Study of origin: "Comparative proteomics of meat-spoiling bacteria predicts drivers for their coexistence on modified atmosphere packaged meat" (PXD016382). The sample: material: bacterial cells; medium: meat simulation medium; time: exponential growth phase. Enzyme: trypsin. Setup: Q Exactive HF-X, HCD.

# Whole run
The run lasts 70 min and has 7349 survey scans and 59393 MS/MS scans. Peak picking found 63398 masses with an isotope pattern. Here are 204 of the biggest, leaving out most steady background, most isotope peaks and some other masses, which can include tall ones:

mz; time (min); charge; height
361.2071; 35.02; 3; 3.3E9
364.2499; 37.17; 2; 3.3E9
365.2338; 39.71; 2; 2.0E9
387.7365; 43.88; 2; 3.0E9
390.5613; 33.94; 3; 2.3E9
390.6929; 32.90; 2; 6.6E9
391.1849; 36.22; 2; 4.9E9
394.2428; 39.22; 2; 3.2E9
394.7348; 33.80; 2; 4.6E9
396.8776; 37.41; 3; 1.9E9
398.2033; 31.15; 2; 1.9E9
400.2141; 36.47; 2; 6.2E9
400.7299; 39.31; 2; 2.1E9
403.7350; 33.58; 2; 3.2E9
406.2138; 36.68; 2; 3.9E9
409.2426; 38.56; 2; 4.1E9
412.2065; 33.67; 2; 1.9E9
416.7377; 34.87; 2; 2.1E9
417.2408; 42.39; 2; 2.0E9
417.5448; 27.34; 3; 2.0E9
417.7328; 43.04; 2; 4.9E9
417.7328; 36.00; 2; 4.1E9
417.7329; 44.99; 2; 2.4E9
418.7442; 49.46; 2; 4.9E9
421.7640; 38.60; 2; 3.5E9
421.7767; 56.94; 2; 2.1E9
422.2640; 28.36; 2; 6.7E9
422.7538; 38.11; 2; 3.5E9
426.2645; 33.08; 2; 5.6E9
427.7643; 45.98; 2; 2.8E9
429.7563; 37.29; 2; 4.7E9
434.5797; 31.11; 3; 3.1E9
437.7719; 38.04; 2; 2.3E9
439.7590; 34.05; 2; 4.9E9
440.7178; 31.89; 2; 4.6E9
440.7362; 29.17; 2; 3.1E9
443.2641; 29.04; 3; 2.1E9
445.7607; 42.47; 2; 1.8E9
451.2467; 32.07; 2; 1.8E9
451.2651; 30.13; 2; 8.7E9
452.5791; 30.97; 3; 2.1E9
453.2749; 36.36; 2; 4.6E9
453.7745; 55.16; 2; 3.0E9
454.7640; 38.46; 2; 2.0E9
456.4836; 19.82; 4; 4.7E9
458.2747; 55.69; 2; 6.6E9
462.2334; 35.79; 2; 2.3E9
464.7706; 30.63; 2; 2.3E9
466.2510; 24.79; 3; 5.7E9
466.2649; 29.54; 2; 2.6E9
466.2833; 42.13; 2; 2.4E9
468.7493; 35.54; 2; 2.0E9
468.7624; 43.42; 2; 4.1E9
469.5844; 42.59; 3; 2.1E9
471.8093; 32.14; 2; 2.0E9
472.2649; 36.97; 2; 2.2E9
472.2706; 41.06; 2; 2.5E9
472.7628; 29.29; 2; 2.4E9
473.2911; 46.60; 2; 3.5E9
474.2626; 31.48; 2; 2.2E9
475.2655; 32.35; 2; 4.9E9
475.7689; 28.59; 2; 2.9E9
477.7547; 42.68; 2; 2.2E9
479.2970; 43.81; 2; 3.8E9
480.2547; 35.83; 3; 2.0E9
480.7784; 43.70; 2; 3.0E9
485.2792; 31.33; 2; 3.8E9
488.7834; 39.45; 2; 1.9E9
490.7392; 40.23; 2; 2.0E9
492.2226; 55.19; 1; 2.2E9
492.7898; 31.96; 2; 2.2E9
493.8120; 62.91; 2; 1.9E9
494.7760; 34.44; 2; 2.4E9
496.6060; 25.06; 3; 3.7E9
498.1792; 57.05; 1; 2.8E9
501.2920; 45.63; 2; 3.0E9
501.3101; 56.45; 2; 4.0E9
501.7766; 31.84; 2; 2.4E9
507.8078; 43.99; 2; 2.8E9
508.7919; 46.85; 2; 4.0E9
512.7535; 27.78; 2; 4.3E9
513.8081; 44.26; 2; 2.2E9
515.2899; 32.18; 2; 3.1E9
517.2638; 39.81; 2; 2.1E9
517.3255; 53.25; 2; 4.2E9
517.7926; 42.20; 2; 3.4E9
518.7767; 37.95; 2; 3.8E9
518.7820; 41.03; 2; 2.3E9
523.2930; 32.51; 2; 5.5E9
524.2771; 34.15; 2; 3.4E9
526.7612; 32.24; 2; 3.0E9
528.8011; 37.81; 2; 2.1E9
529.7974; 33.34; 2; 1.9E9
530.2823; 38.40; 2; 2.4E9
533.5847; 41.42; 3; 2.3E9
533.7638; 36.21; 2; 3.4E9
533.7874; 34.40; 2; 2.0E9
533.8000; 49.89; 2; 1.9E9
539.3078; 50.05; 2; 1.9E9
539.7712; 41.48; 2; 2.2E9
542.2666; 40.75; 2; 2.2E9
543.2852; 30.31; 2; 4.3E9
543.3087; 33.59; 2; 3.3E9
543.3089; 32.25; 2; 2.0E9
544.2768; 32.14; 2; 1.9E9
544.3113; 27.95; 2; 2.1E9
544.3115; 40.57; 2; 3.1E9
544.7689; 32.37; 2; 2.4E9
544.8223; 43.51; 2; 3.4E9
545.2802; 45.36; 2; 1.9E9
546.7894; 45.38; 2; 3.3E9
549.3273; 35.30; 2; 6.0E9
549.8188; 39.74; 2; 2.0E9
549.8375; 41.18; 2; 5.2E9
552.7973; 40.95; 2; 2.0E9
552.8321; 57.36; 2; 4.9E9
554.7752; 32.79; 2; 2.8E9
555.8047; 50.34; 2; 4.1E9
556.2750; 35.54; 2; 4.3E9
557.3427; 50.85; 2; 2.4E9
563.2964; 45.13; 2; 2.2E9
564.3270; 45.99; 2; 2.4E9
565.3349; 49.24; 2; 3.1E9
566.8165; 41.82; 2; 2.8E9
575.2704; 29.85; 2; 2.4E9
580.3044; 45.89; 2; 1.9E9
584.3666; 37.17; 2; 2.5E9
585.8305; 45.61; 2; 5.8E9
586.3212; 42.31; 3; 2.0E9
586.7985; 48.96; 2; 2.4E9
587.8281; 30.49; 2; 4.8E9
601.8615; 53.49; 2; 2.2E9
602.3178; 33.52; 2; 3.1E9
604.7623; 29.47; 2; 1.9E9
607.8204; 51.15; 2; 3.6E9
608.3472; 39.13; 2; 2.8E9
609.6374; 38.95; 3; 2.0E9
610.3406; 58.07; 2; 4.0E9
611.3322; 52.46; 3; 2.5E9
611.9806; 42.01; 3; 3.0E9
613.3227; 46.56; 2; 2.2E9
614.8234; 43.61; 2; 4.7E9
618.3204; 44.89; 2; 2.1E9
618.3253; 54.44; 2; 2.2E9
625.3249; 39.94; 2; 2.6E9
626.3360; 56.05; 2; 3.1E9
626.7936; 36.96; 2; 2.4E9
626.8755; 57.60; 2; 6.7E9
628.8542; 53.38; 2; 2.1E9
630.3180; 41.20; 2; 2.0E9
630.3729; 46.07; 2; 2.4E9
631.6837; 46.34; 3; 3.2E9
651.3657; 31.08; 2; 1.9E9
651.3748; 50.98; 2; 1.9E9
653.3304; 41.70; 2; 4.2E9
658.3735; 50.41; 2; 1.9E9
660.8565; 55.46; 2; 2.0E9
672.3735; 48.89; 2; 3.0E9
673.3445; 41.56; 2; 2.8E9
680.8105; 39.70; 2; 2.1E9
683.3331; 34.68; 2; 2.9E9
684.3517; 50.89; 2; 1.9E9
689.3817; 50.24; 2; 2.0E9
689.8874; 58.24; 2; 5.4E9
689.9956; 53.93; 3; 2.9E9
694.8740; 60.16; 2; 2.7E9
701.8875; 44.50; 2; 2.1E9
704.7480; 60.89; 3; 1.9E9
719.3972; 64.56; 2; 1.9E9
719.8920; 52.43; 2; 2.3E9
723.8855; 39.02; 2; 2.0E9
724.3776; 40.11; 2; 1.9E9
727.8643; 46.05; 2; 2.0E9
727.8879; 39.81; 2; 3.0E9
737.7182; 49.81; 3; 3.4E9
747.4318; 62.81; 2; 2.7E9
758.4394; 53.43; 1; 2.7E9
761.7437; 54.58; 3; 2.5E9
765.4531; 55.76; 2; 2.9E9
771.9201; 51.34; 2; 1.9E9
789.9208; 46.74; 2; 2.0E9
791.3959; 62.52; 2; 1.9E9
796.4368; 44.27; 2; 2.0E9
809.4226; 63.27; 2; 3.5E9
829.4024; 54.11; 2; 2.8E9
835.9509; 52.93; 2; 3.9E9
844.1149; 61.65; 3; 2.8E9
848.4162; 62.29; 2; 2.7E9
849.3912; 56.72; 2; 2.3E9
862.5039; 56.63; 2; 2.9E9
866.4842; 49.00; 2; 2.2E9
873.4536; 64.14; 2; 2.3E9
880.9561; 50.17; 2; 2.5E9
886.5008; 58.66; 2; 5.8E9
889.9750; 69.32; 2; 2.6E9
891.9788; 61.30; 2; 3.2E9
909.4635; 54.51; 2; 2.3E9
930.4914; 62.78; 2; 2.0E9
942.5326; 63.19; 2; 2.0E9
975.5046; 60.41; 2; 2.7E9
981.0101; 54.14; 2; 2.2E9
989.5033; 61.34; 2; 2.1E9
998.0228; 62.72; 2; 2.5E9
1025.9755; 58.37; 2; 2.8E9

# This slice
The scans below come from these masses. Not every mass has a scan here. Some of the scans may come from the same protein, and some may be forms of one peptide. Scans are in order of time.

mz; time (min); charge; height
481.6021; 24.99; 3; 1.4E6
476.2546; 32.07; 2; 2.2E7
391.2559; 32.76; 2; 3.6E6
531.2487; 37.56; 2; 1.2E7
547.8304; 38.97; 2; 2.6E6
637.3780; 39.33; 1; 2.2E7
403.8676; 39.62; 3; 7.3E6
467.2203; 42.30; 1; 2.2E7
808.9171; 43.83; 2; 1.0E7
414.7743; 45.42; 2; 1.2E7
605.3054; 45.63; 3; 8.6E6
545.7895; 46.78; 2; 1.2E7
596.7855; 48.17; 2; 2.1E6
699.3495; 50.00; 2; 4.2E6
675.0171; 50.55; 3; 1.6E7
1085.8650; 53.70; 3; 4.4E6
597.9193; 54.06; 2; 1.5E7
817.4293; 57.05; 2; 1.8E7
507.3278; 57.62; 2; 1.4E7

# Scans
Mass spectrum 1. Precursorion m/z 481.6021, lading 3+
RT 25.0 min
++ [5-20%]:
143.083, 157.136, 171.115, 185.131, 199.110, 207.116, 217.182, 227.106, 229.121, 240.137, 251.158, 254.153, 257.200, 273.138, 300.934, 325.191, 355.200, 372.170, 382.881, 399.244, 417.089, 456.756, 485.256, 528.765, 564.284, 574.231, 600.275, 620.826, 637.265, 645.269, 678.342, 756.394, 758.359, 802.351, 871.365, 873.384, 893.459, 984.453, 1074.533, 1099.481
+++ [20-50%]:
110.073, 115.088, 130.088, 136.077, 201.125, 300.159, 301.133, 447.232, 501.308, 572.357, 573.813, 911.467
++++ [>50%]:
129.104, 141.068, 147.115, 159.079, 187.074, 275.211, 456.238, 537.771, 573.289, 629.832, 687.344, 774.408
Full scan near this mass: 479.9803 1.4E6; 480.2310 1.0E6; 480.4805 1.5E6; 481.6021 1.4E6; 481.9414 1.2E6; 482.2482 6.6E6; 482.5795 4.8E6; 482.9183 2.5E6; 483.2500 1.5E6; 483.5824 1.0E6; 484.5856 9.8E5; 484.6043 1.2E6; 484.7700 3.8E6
Putative peptide: LALAFTVYYPER 75%; else other 25%
Source protein: Putative 2-succinyl-6-hydroxy-2,4-cyclohexadiene-1-carboxylate synthase (menH, A0A7Z8CZD5, Carnobacterium divergens), if the peptide is right
Peak identities:
629.832	y10(2+)
573.289	y9(2+)
537.771	y8(2+)
136.077	Imm-Y
528.765	y8-18(2+)
564.284	y4
1074.533	y8
620.826	y10-18(2+)
185.131	b2
157.136	a2

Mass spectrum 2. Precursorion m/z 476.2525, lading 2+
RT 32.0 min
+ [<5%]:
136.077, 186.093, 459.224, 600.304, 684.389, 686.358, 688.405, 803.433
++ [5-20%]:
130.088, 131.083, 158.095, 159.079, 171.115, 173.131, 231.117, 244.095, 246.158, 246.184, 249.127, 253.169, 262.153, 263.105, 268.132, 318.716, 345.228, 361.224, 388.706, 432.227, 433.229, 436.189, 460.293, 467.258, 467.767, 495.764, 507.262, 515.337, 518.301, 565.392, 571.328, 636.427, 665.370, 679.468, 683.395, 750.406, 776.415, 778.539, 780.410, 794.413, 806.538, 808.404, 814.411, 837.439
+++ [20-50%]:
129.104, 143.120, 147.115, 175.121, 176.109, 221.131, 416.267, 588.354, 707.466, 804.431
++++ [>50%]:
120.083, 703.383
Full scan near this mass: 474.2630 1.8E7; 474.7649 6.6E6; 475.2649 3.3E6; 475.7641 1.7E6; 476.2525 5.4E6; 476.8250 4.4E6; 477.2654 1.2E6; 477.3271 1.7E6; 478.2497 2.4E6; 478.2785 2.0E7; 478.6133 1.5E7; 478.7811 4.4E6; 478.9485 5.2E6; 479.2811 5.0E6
Putative peptide: FTDQVVSR 99%
Source protein: ABC transporter, ATP-binding and permease protein (C122C_1645, A0A9Q3XU99)
Peak identities:
120.083	Imm-F
703.383	y6
175.121	y1
221.131	a2
804.431	y7
588.354	y5
361.224	y3
249.127	b2
460.293	y4
262.153	y2
571.328	y5-17
231.117	b2-18
158.095	y1-17
686.358	y6-17

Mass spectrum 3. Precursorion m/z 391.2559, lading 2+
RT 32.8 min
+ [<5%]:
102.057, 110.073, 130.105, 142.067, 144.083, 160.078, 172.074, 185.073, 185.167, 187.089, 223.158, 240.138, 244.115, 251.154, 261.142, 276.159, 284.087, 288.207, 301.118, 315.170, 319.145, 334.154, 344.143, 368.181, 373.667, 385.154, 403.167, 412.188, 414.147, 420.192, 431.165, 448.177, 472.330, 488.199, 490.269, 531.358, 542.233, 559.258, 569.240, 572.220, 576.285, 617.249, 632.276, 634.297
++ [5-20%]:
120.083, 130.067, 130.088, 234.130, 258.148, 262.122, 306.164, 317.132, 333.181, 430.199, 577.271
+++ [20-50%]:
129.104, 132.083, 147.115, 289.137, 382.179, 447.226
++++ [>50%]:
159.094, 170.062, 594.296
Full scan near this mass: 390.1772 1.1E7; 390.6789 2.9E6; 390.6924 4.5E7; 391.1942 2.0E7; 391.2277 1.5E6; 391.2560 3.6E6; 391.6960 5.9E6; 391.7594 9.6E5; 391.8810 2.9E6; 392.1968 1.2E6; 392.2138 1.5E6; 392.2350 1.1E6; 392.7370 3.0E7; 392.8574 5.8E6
Putative peptide: HILGTLK 80%; else other 20%
Source protein: ABC transporter, ATP-binding and permease protein (C122C_1645, A0A9Q3XU99), if the peptide is right
Peak identities:
147.115	y1
130.088	y1-17
110.073	Imm-H
223.158	a2
251.154	b2
531.358	y5

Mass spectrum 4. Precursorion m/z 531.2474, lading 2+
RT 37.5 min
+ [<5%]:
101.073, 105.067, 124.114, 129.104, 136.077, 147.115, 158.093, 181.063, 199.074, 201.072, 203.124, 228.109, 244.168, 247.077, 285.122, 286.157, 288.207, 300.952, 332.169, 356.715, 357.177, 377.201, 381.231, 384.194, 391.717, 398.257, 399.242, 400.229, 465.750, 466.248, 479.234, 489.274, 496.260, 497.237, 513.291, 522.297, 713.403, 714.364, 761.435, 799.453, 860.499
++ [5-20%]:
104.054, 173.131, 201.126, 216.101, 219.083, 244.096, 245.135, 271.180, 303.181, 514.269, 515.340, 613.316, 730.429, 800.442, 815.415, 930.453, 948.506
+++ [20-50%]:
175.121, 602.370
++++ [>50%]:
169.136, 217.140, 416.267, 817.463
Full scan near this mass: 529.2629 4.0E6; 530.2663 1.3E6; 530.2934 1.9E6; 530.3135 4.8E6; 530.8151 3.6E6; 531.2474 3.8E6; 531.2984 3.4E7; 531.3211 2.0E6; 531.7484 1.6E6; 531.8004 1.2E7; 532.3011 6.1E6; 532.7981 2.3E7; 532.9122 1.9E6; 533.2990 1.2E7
Putative peptide: MDTTFYQR 90%
Source protein: ABC transporter, ATP-binding and permease protein (C122C_1645, A0A9Q3XU99)
Peak identities:
175.121	y1
104.054	Imm-M
303.181	y2
815.415	y6
930.453	y7
613.316	y4
219.083	a2
247.077	b2
466.248	y3
714.364	y5
158.093	y1-17
286.157	y2-17
101.073	Imm-Q
136.077	Imm-Y
Further peaks fit a co-eluting peptide: LMSQSVLQR (2+), giving b2 245.135, b3 332.169, y3 416.267, y4 515.340, y5 602.370, y6 730.429, y7 817.463, y8 948.506

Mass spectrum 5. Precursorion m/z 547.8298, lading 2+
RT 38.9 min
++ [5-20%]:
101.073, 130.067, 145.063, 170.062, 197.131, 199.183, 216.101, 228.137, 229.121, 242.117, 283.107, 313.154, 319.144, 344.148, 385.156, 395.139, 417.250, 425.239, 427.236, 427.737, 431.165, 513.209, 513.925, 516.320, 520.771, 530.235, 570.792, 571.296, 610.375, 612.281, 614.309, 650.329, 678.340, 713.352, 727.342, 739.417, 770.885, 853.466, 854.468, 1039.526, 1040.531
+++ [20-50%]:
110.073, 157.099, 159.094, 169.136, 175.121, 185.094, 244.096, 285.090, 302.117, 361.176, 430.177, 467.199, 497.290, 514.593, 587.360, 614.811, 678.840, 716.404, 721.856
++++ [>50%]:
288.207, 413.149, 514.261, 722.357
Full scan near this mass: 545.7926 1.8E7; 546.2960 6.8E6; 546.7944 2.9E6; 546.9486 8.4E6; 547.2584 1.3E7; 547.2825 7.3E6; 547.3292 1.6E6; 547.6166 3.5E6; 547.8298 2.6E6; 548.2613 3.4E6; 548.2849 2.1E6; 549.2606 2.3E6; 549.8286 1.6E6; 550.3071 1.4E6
Putative peptide: LLQELPPQR via the M+1 peak 60%; else other 40%
Source protein: Magnesium transporter MgtE (mgtE, A0A9Q3SX42), if the peptide is right
Peak identities:
497.290	y4
175.121	y1
199.183	a2
610.375	y5
739.417	y6
425.239	y7-18(2+)

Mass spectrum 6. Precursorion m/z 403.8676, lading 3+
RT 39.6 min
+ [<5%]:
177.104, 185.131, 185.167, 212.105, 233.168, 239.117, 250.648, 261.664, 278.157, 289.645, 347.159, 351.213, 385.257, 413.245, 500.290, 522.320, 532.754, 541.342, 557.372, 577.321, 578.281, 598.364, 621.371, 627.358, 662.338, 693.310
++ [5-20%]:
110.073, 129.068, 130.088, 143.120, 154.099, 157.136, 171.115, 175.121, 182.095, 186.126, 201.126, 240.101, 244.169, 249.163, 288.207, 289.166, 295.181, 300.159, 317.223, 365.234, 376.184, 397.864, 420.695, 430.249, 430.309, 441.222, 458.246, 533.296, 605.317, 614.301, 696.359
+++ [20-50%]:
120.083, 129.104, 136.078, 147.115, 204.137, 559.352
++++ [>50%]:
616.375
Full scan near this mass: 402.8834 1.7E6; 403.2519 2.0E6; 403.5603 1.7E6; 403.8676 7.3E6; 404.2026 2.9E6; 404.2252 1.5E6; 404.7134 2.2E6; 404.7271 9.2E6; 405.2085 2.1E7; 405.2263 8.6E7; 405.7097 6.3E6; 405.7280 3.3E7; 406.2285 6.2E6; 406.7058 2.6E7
Putative peptide: QQLFDHYMK 99%
Source protein: ABC transporter, ATP-binding and permease protein (C122C_1645, A0A9Q3XU99)
Peak identities:
129.104	y1-18
120.083	Imm-F
147.115	y1
136.078	Imm-Y
130.088	y1-17
110.073	Imm-H
420.695	y6(2+)
240.101	b2-17
397.864	prec-18(3+)
376.184	b6-18(2+)
441.222	y3
614.301	b5-18
693.310	y5
289.645	y4(2+)
578.281	y4
532.754	y8-17(2+)
347.159	y5(2+)
278.157	y2
239.117	b2-18

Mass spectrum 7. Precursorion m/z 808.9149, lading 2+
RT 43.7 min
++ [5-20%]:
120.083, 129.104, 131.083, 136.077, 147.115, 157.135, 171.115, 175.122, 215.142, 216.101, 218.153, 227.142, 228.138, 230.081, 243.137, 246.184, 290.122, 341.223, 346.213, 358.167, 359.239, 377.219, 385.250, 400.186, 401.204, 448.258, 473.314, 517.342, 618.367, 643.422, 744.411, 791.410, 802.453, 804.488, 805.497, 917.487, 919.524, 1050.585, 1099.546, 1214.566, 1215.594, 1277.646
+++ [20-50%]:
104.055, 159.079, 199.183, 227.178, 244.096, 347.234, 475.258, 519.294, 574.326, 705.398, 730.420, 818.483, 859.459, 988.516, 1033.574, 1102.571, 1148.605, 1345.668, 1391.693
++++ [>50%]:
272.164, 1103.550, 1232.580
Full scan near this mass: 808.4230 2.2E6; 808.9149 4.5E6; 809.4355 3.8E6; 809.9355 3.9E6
Putative peptide: SAIIEDEEGVVEQAK 99%
Source protein: ABC transporter, ATP-binding and permease protein (C122C_1645, A0A9Q3XU99)
Peak identities:
272.164	b3
1232.580	y11
730.420	y7
1345.668	y12
574.326	y5
988.516	y9
475.258	y4
159.079	b2
859.459	y8
147.115	y1
385.250	b4
218.153	y2
1214.566	y11-18
129.104	y1-18
346.213	y3
131.083	a2
358.167	internal IED
Further peaks fit a co-eluting peptide: SAMEM[Oxidation]NMSTVAVTVK (2+), giving y2 246.184, b3 290.122, y3 347.234, y5 517.342, y8 804.488

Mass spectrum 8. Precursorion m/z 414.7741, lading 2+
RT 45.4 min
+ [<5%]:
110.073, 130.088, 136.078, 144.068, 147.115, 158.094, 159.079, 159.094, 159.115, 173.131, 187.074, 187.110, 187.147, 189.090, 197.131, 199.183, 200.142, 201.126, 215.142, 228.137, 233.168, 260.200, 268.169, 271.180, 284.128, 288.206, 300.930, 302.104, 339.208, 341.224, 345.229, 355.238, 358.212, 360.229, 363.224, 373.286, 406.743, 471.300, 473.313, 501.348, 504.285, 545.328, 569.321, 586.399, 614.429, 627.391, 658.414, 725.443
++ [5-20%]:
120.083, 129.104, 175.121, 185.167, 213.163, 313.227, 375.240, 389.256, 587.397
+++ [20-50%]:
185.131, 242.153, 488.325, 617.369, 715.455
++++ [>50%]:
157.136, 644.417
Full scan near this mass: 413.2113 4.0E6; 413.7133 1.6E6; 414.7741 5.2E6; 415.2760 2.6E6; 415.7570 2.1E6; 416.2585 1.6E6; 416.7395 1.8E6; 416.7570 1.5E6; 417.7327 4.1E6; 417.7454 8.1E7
Putative peptide: LAGVISLR 99%
Source protein: Magnesium transporter MgtE (mgtE, A0A9Q3SX42)
Peak identities:
644.417	y6
157.136	a2
715.455	y7
488.325	y4
185.131	b2
242.153	b3
185.167	internal VI-28
375.240	y3
175.121	y1
313.227	a4
587.397	y5
213.163	internal VI
228.137	internal AGV
358.212	y3-17
341.224	b4
271.180	y2-17
201.126	internal IS
471.300	y4-17
158.094	y1-17
288.206	y2
173.131	internal IS-28
627.391	y6-17

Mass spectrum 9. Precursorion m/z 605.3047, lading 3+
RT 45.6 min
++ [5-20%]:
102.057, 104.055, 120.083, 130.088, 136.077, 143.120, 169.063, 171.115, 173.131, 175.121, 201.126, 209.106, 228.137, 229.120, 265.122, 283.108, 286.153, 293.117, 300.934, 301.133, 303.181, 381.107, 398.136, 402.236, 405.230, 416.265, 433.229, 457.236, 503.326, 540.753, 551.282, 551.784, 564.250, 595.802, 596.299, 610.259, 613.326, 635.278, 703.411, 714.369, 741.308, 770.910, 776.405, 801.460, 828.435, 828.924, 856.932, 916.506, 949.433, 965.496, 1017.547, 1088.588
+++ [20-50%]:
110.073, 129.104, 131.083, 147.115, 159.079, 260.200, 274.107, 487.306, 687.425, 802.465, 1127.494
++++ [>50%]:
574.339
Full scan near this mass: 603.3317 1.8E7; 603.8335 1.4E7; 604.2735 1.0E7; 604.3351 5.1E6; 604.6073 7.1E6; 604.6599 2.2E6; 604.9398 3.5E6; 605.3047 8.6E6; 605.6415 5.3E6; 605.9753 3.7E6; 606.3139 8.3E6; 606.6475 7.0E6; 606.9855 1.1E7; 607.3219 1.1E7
Putative peptide: TGDLMAHATNDLSAIQR 90%
Source protein: ABC transporter, ATP-binding and permease protein (C122C_1645, A0A9Q3XU99)
Peak identities:
574.339	y5
274.107	b3
110.073	Imm-H
159.079	b2
487.306	y4
1127.494	b11
687.425	y6
131.083	a2
201.126	internal LS
1088.588	y10
175.121	y1
209.106	internal AH
613.326	y11(2+)
416.265	y3
1017.547	y9
173.131	internal LS-28
303.181	y2
856.932	y16(2+)
770.910	y14(2+)
714.369	y13(2+)
229.120	internal DL
564.250	b11(2+)
916.506	y8
104.055	Imm-M
286.153	y2-17

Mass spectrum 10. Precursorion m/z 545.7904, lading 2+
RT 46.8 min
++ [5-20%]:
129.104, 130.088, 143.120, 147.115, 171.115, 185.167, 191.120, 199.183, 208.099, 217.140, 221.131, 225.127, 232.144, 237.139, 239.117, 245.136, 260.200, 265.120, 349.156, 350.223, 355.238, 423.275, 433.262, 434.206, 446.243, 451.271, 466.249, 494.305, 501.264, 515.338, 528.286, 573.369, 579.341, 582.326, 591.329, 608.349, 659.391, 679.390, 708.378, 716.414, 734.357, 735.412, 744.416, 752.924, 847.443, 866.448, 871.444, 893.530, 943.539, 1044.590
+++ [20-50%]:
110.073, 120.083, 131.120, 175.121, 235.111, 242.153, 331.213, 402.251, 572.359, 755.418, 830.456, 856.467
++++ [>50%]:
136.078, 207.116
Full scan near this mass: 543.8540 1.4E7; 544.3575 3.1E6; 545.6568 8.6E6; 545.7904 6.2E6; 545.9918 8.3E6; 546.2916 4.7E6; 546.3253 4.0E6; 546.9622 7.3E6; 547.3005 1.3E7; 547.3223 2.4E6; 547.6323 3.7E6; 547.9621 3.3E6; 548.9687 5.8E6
Putative peptide: AYTFNAYLK 99%
Source protein: ABC transporter, ATP-binding and permease protein (C122C_1645, A0A9Q3XU99)
Peak identities:
136.078	Imm-Y
207.116	a2
856.467	y7
120.083	Imm-F
235.111	b2
755.418	y6
147.115	y1
608.349	y5
129.104	y1-18
130.088	y1-17
260.200	y2
434.206	internal TFNA
501.264	y8-18(2+)
494.305	y4
349.156	internal NAY
Further peaks fit a co-eluting peptide: LQLVHTLNGSGLAVGR (3+), giving y1 175.121, y2 232.144, b2 242.153, y3 331.213, b3 355.238, y4 402.251, y5 515.338, y6 572.359, y7 659.391, y8 716.414, y9 830.456, y10 943.539, y11 1044.590

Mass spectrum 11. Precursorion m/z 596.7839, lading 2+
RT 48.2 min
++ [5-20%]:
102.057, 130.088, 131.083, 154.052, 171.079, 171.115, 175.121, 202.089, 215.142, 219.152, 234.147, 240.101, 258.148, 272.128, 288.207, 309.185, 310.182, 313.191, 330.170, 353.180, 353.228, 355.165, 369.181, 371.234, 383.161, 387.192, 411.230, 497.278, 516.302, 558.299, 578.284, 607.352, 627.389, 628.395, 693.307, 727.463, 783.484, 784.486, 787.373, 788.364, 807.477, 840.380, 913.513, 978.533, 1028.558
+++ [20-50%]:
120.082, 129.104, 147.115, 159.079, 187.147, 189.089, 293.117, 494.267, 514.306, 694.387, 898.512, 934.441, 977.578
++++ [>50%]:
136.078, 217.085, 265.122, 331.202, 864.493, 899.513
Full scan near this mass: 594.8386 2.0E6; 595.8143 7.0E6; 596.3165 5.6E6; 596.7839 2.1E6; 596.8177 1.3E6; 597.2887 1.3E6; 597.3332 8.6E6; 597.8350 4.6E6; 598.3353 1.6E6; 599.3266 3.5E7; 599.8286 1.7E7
Relative to scan 6, the neutral mass is about 17.03 Da lighter. Recurring here: scan 6's y1, y4 and y5.
Putative peptide: [Gln->pyro-Glu]-QQLFDHYMK 99%
Source protein: ABC transporter, ATP-binding and permease protein (C122C_1645, A0A9Q3XU99)
Peak identities:
136.078	Imm-Y
120.082	Imm-F
147.115	y1
129.104	y1-18
130.088	y1-17
240.101	b2
840.380	y6
693.307	y5
578.284	y4
Further peaks fit a co-eluting peptide: TGVFNDFTYK (2+), giving b2 159.079, b3 258.148, y2 310.182, y3 411.230, y4 558.299, y6 787.373, y7 934.441

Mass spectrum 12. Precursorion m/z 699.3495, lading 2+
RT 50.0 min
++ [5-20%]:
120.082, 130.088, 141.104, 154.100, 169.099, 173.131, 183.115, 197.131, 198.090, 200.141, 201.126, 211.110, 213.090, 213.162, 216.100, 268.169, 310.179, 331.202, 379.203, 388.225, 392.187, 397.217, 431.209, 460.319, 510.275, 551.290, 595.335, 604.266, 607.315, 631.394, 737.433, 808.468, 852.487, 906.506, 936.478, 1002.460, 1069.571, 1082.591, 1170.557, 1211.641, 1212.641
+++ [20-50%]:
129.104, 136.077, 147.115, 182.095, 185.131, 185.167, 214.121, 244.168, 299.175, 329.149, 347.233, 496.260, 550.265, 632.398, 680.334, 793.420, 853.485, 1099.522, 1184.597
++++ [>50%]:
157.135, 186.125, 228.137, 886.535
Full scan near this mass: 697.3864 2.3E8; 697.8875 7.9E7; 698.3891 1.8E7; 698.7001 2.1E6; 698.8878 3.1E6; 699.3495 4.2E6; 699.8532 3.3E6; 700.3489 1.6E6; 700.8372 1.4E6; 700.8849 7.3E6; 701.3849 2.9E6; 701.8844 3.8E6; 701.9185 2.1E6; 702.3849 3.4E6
Putative peptide: LNAPDYEVWYK 99%
Source protein: N-acetyl-gamma-glutamyl-phosphate reductase (argC, A0ABM9V590)
Peak identities:
228.137	b2
1099.522	y8
147.115	y1
550.265	y8(2+)
136.077	Imm-Y
299.175	b3
129.104	y1-18
496.260	y3
211.110	b2-17
379.203	b4-17
1002.460	y7
1170.557	y9
130.088	y1-17
392.187	internal YEV
310.179	y2
604.266	internal PDYEV
200.141	a2
595.335	y4
Further peaks fit a co-eluting peptide: NVDYLIEYGSPK (2+), giving b2 214.121, y2 244.168, b3 329.149, y3 331.202, y4 388.225, y5 551.290, y6 680.334, y7 793.420, y8 906.506, y9 1069.571, y10 1184.597

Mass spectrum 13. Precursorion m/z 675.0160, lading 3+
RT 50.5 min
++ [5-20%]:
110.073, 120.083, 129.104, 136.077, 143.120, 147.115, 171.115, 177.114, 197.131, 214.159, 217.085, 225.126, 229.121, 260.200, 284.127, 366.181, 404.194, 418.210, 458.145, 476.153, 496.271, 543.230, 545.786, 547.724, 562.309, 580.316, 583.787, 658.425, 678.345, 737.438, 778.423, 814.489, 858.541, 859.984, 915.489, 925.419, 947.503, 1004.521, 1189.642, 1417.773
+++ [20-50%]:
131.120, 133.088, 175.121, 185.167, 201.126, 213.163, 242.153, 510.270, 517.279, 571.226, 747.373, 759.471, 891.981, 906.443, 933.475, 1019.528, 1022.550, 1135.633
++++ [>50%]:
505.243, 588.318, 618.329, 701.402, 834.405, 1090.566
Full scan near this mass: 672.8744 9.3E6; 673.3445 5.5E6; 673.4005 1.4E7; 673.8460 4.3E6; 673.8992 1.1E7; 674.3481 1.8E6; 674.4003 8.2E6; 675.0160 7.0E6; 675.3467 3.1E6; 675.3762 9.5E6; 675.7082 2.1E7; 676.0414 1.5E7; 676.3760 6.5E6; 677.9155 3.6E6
Putative peptide: DLLTHPDNLAVSEITNDR 99%
Source protein: Magnesium transporter MgtE (mgtE, A0A9Q3SX42)
Peak identities:
834.405	y7
505.243	y4
618.329	y5
1090.566	b10
1019.528	b9
175.121	y1
933.475	y8
906.443	b8
747.373	y6
201.126	a2
510.270	b9(2+)
110.073	Imm-H
217.085	internal SE
404.194	y3
229.121	b2
580.316	b5
545.786	b10(2+)
1189.642	b11
171.115	internal AV
1004.521	y9
562.309	b5-18
143.120	internal AV-28

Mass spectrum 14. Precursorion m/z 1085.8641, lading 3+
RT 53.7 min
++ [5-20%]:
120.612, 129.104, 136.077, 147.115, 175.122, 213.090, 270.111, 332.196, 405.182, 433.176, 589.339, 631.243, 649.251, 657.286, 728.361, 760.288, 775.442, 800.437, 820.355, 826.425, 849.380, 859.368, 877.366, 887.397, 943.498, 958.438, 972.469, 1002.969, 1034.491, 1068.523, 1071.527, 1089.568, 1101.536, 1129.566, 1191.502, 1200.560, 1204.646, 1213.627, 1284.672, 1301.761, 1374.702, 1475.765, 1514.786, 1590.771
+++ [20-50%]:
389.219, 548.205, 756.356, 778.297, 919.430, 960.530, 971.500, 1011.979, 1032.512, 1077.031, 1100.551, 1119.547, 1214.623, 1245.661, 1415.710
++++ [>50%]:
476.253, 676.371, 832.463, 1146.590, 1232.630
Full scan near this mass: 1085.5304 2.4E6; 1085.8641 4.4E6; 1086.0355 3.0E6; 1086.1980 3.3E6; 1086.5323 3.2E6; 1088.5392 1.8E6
Putative peptide: KADFNEDVLSLPDGYDTEVGEQGVSLSGGQK via the M+1 peak 99%
Source protein: ABC transporter, ATP-binding and permease protein (C122C_1645, A0A9Q3XU99)
Peak identities:
1146.590	y12
1232.630	b11
676.371	y7
832.463	y9
476.253	y5
1011.979	y20(2+)
548.205	internal PDGYD
1032.512	b9
1245.661	y13
919.430	b8
1214.623	b11-18
389.219	y4
1119.547	b10
960.530	y10
1101.536	b10-18
1089.568	y11
589.339	y6
943.498	y10-17
270.111	internal PDG
1068.523	y21(2+)
1002.969	y20-18(2+)
775.442	y8
820.355	b7
147.115	y1
1374.702	y14
649.251	internal PDGYDT
433.176	internal PDGY
129.104	y1-18
1475.765	y15
213.090	internal PD
1590.771	y16
1129.566	y12-17
332.196	y3
136.077	Imm-Y

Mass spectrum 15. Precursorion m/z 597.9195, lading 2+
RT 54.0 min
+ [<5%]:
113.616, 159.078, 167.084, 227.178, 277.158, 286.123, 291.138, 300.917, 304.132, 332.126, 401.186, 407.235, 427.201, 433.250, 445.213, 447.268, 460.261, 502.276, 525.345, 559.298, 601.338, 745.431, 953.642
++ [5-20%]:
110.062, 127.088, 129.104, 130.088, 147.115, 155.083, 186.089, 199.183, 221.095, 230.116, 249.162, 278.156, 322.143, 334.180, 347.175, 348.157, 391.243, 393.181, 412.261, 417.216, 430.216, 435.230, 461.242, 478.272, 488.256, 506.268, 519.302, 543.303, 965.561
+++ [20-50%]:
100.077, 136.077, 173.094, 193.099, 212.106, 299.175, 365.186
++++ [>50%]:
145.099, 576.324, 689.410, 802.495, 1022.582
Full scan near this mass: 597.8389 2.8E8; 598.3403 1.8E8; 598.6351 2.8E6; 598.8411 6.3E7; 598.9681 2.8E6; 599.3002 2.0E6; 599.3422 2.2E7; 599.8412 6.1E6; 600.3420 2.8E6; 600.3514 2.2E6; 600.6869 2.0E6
Putative peptide: not identified

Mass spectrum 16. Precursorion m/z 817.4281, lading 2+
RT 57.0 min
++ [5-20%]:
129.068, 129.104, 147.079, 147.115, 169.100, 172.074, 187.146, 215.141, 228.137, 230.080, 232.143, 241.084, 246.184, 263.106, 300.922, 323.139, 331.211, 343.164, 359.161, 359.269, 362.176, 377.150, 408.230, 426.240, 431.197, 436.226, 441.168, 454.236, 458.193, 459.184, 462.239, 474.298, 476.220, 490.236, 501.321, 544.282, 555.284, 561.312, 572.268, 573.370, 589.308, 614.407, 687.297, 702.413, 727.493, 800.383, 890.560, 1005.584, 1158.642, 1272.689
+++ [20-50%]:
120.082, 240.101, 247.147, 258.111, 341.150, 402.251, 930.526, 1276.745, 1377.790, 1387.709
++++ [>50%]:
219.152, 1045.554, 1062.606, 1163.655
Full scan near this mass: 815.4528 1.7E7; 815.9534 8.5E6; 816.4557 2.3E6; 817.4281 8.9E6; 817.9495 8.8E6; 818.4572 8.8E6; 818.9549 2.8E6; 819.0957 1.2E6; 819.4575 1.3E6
Putative peptide: VFDNLDIDEVDIVK 99%
Source protein: Magnesium transporter MgtE (mgtE, A0A9Q3SX42)
Peak identities:
219.152	a2
1045.554	y9
120.082	Imm-F
247.147	b2
1387.709	y12
930.526	y8
147.115	y1
474.298	y4
1158.642	y10
377.150	internal FDN
246.184	y2
362.176	b3
702.413	y6
1272.689	y11
589.308	b5
476.220	b4
490.236	internal FDNL
573.370	y5
343.164	internal DNL
359.269	y3
129.104	y1-18
561.312	a5
458.193	internal DNLD
Further peaks fit a co-eluting peptide: EQTITGDYLLVAVGR (2+), giving y2 232.143, b2 258.111, y3 331.211, b3 359.161, y4 402.251, y5 501.321, y6 614.407, y7 727.493, y8 890.560, y9 1005.584, y10 1062.606, y11 1163.655, y12 1276.745, y13 1377.790

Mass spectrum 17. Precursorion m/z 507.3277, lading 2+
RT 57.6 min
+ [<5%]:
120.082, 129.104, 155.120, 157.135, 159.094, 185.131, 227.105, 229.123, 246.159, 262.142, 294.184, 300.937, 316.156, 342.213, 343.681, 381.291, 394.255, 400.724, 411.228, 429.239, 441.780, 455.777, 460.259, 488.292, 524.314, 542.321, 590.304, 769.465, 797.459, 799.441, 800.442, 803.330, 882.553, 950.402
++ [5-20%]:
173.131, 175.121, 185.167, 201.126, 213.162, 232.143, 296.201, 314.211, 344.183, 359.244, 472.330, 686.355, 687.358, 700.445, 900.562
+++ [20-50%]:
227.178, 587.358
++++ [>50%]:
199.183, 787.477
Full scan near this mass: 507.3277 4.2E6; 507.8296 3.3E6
Putative peptide: LLSIDILAR 99%
Source protein: Magnesium transporter MgtE (mgtE, A0A9Q3SX42)
Peak identities:
787.477	y7
199.183	a2
587.358	y5
227.178	b2
472.330	y4
700.445	y6
900.562	y8
173.131	internal LS-28
175.121	y1
296.201	b3-18
201.126	internal LS
314.211	b3
359.244	y3
429.239	internal LSID
316.156	internal SID
246.159	y2
769.465	y7-18
882.553	y8-18
542.321	b5
441.780	y8-18(2+)
157.135	internal LA-28
229.123	internal ID
524.314	b5-18
294.184	y5(2+)
185.131	internal LA

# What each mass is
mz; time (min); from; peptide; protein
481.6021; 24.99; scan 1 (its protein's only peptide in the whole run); LALAFTVYYPER (uncertain); menH, if the peptide is right (rests on one peptide)
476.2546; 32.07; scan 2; FTDQVVSR; ABC transporter, ATP-binding and permease protein (A0A9Q3XU99)
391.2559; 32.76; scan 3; HILGTLK (uncertain); ABC transporter, ATP-binding and permease protein (A0A9Q3XU99), if the peptide is right
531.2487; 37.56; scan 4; MDTTFYQR; ABC transporter, ATP-binding and permease protein (A0A9Q3XU99)
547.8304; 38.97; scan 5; LLQELPPQR via the M+1 peak (uncertain); mgtE, if the peptide is right
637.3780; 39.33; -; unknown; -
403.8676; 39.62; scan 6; QQLFDHYMK; ABC transporter, ATP-binding and permease protein (A0A9Q3XU99)
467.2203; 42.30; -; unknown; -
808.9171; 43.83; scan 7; SAIIEDEEGVVEQAK; ABC transporter, ATP-binding and permease protein (A0A9Q3XU99)
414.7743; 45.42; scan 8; LAGVISLR; mgtE
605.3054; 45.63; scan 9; TGDLMAHATNDLSAIQR; ABC transporter, ATP-binding and permease protein (A0A9Q3XU99)
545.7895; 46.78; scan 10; AYTFNAYLK; ABC transporter, ATP-binding and permease protein (A0A9Q3XU99)
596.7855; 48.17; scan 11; [Gln->pyro-Glu]-QQLFDHYMK; ABC transporter, ATP-binding and permease protein (A0A9Q3XU99)
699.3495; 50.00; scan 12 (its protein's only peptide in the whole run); LNAPDYEVWYK; argC (rests on one peptide)
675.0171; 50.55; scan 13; DLLTHPDNLAVSEITNDR; mgtE
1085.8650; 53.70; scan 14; KADFNEDVLSLPDGYDTEVGEQGVSLSGGQK via the M+1 peak; ABC transporter, ATP-binding and permease protein (A0A9Q3XU99)
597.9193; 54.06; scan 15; unknown; -
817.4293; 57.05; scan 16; VFDNLDIDEVDIVK; mgtE
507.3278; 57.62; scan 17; LLSIDILAR; mgtE

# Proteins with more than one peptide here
- Scans 2, 4, 6, 7, 9, 10, 11 and 14: 7 peptides of ABC transporter, ATP-binding and permease protein (C122C_1645, A0A9Q3XU99). These scans cover residues 42-49, 94-110, 113-129, 319-333, 405-413 and 451-481 of its 592 residues. Scan 3 may belong here too.
- Scans 8, 13, 16 and 17: 4 peptides of Magnesium transporter MgtE (mgtE, A0A9Q3SX42). These scans cover residues 57-79 and 185-210 of its 454 residues. Scan 5 may belong here too.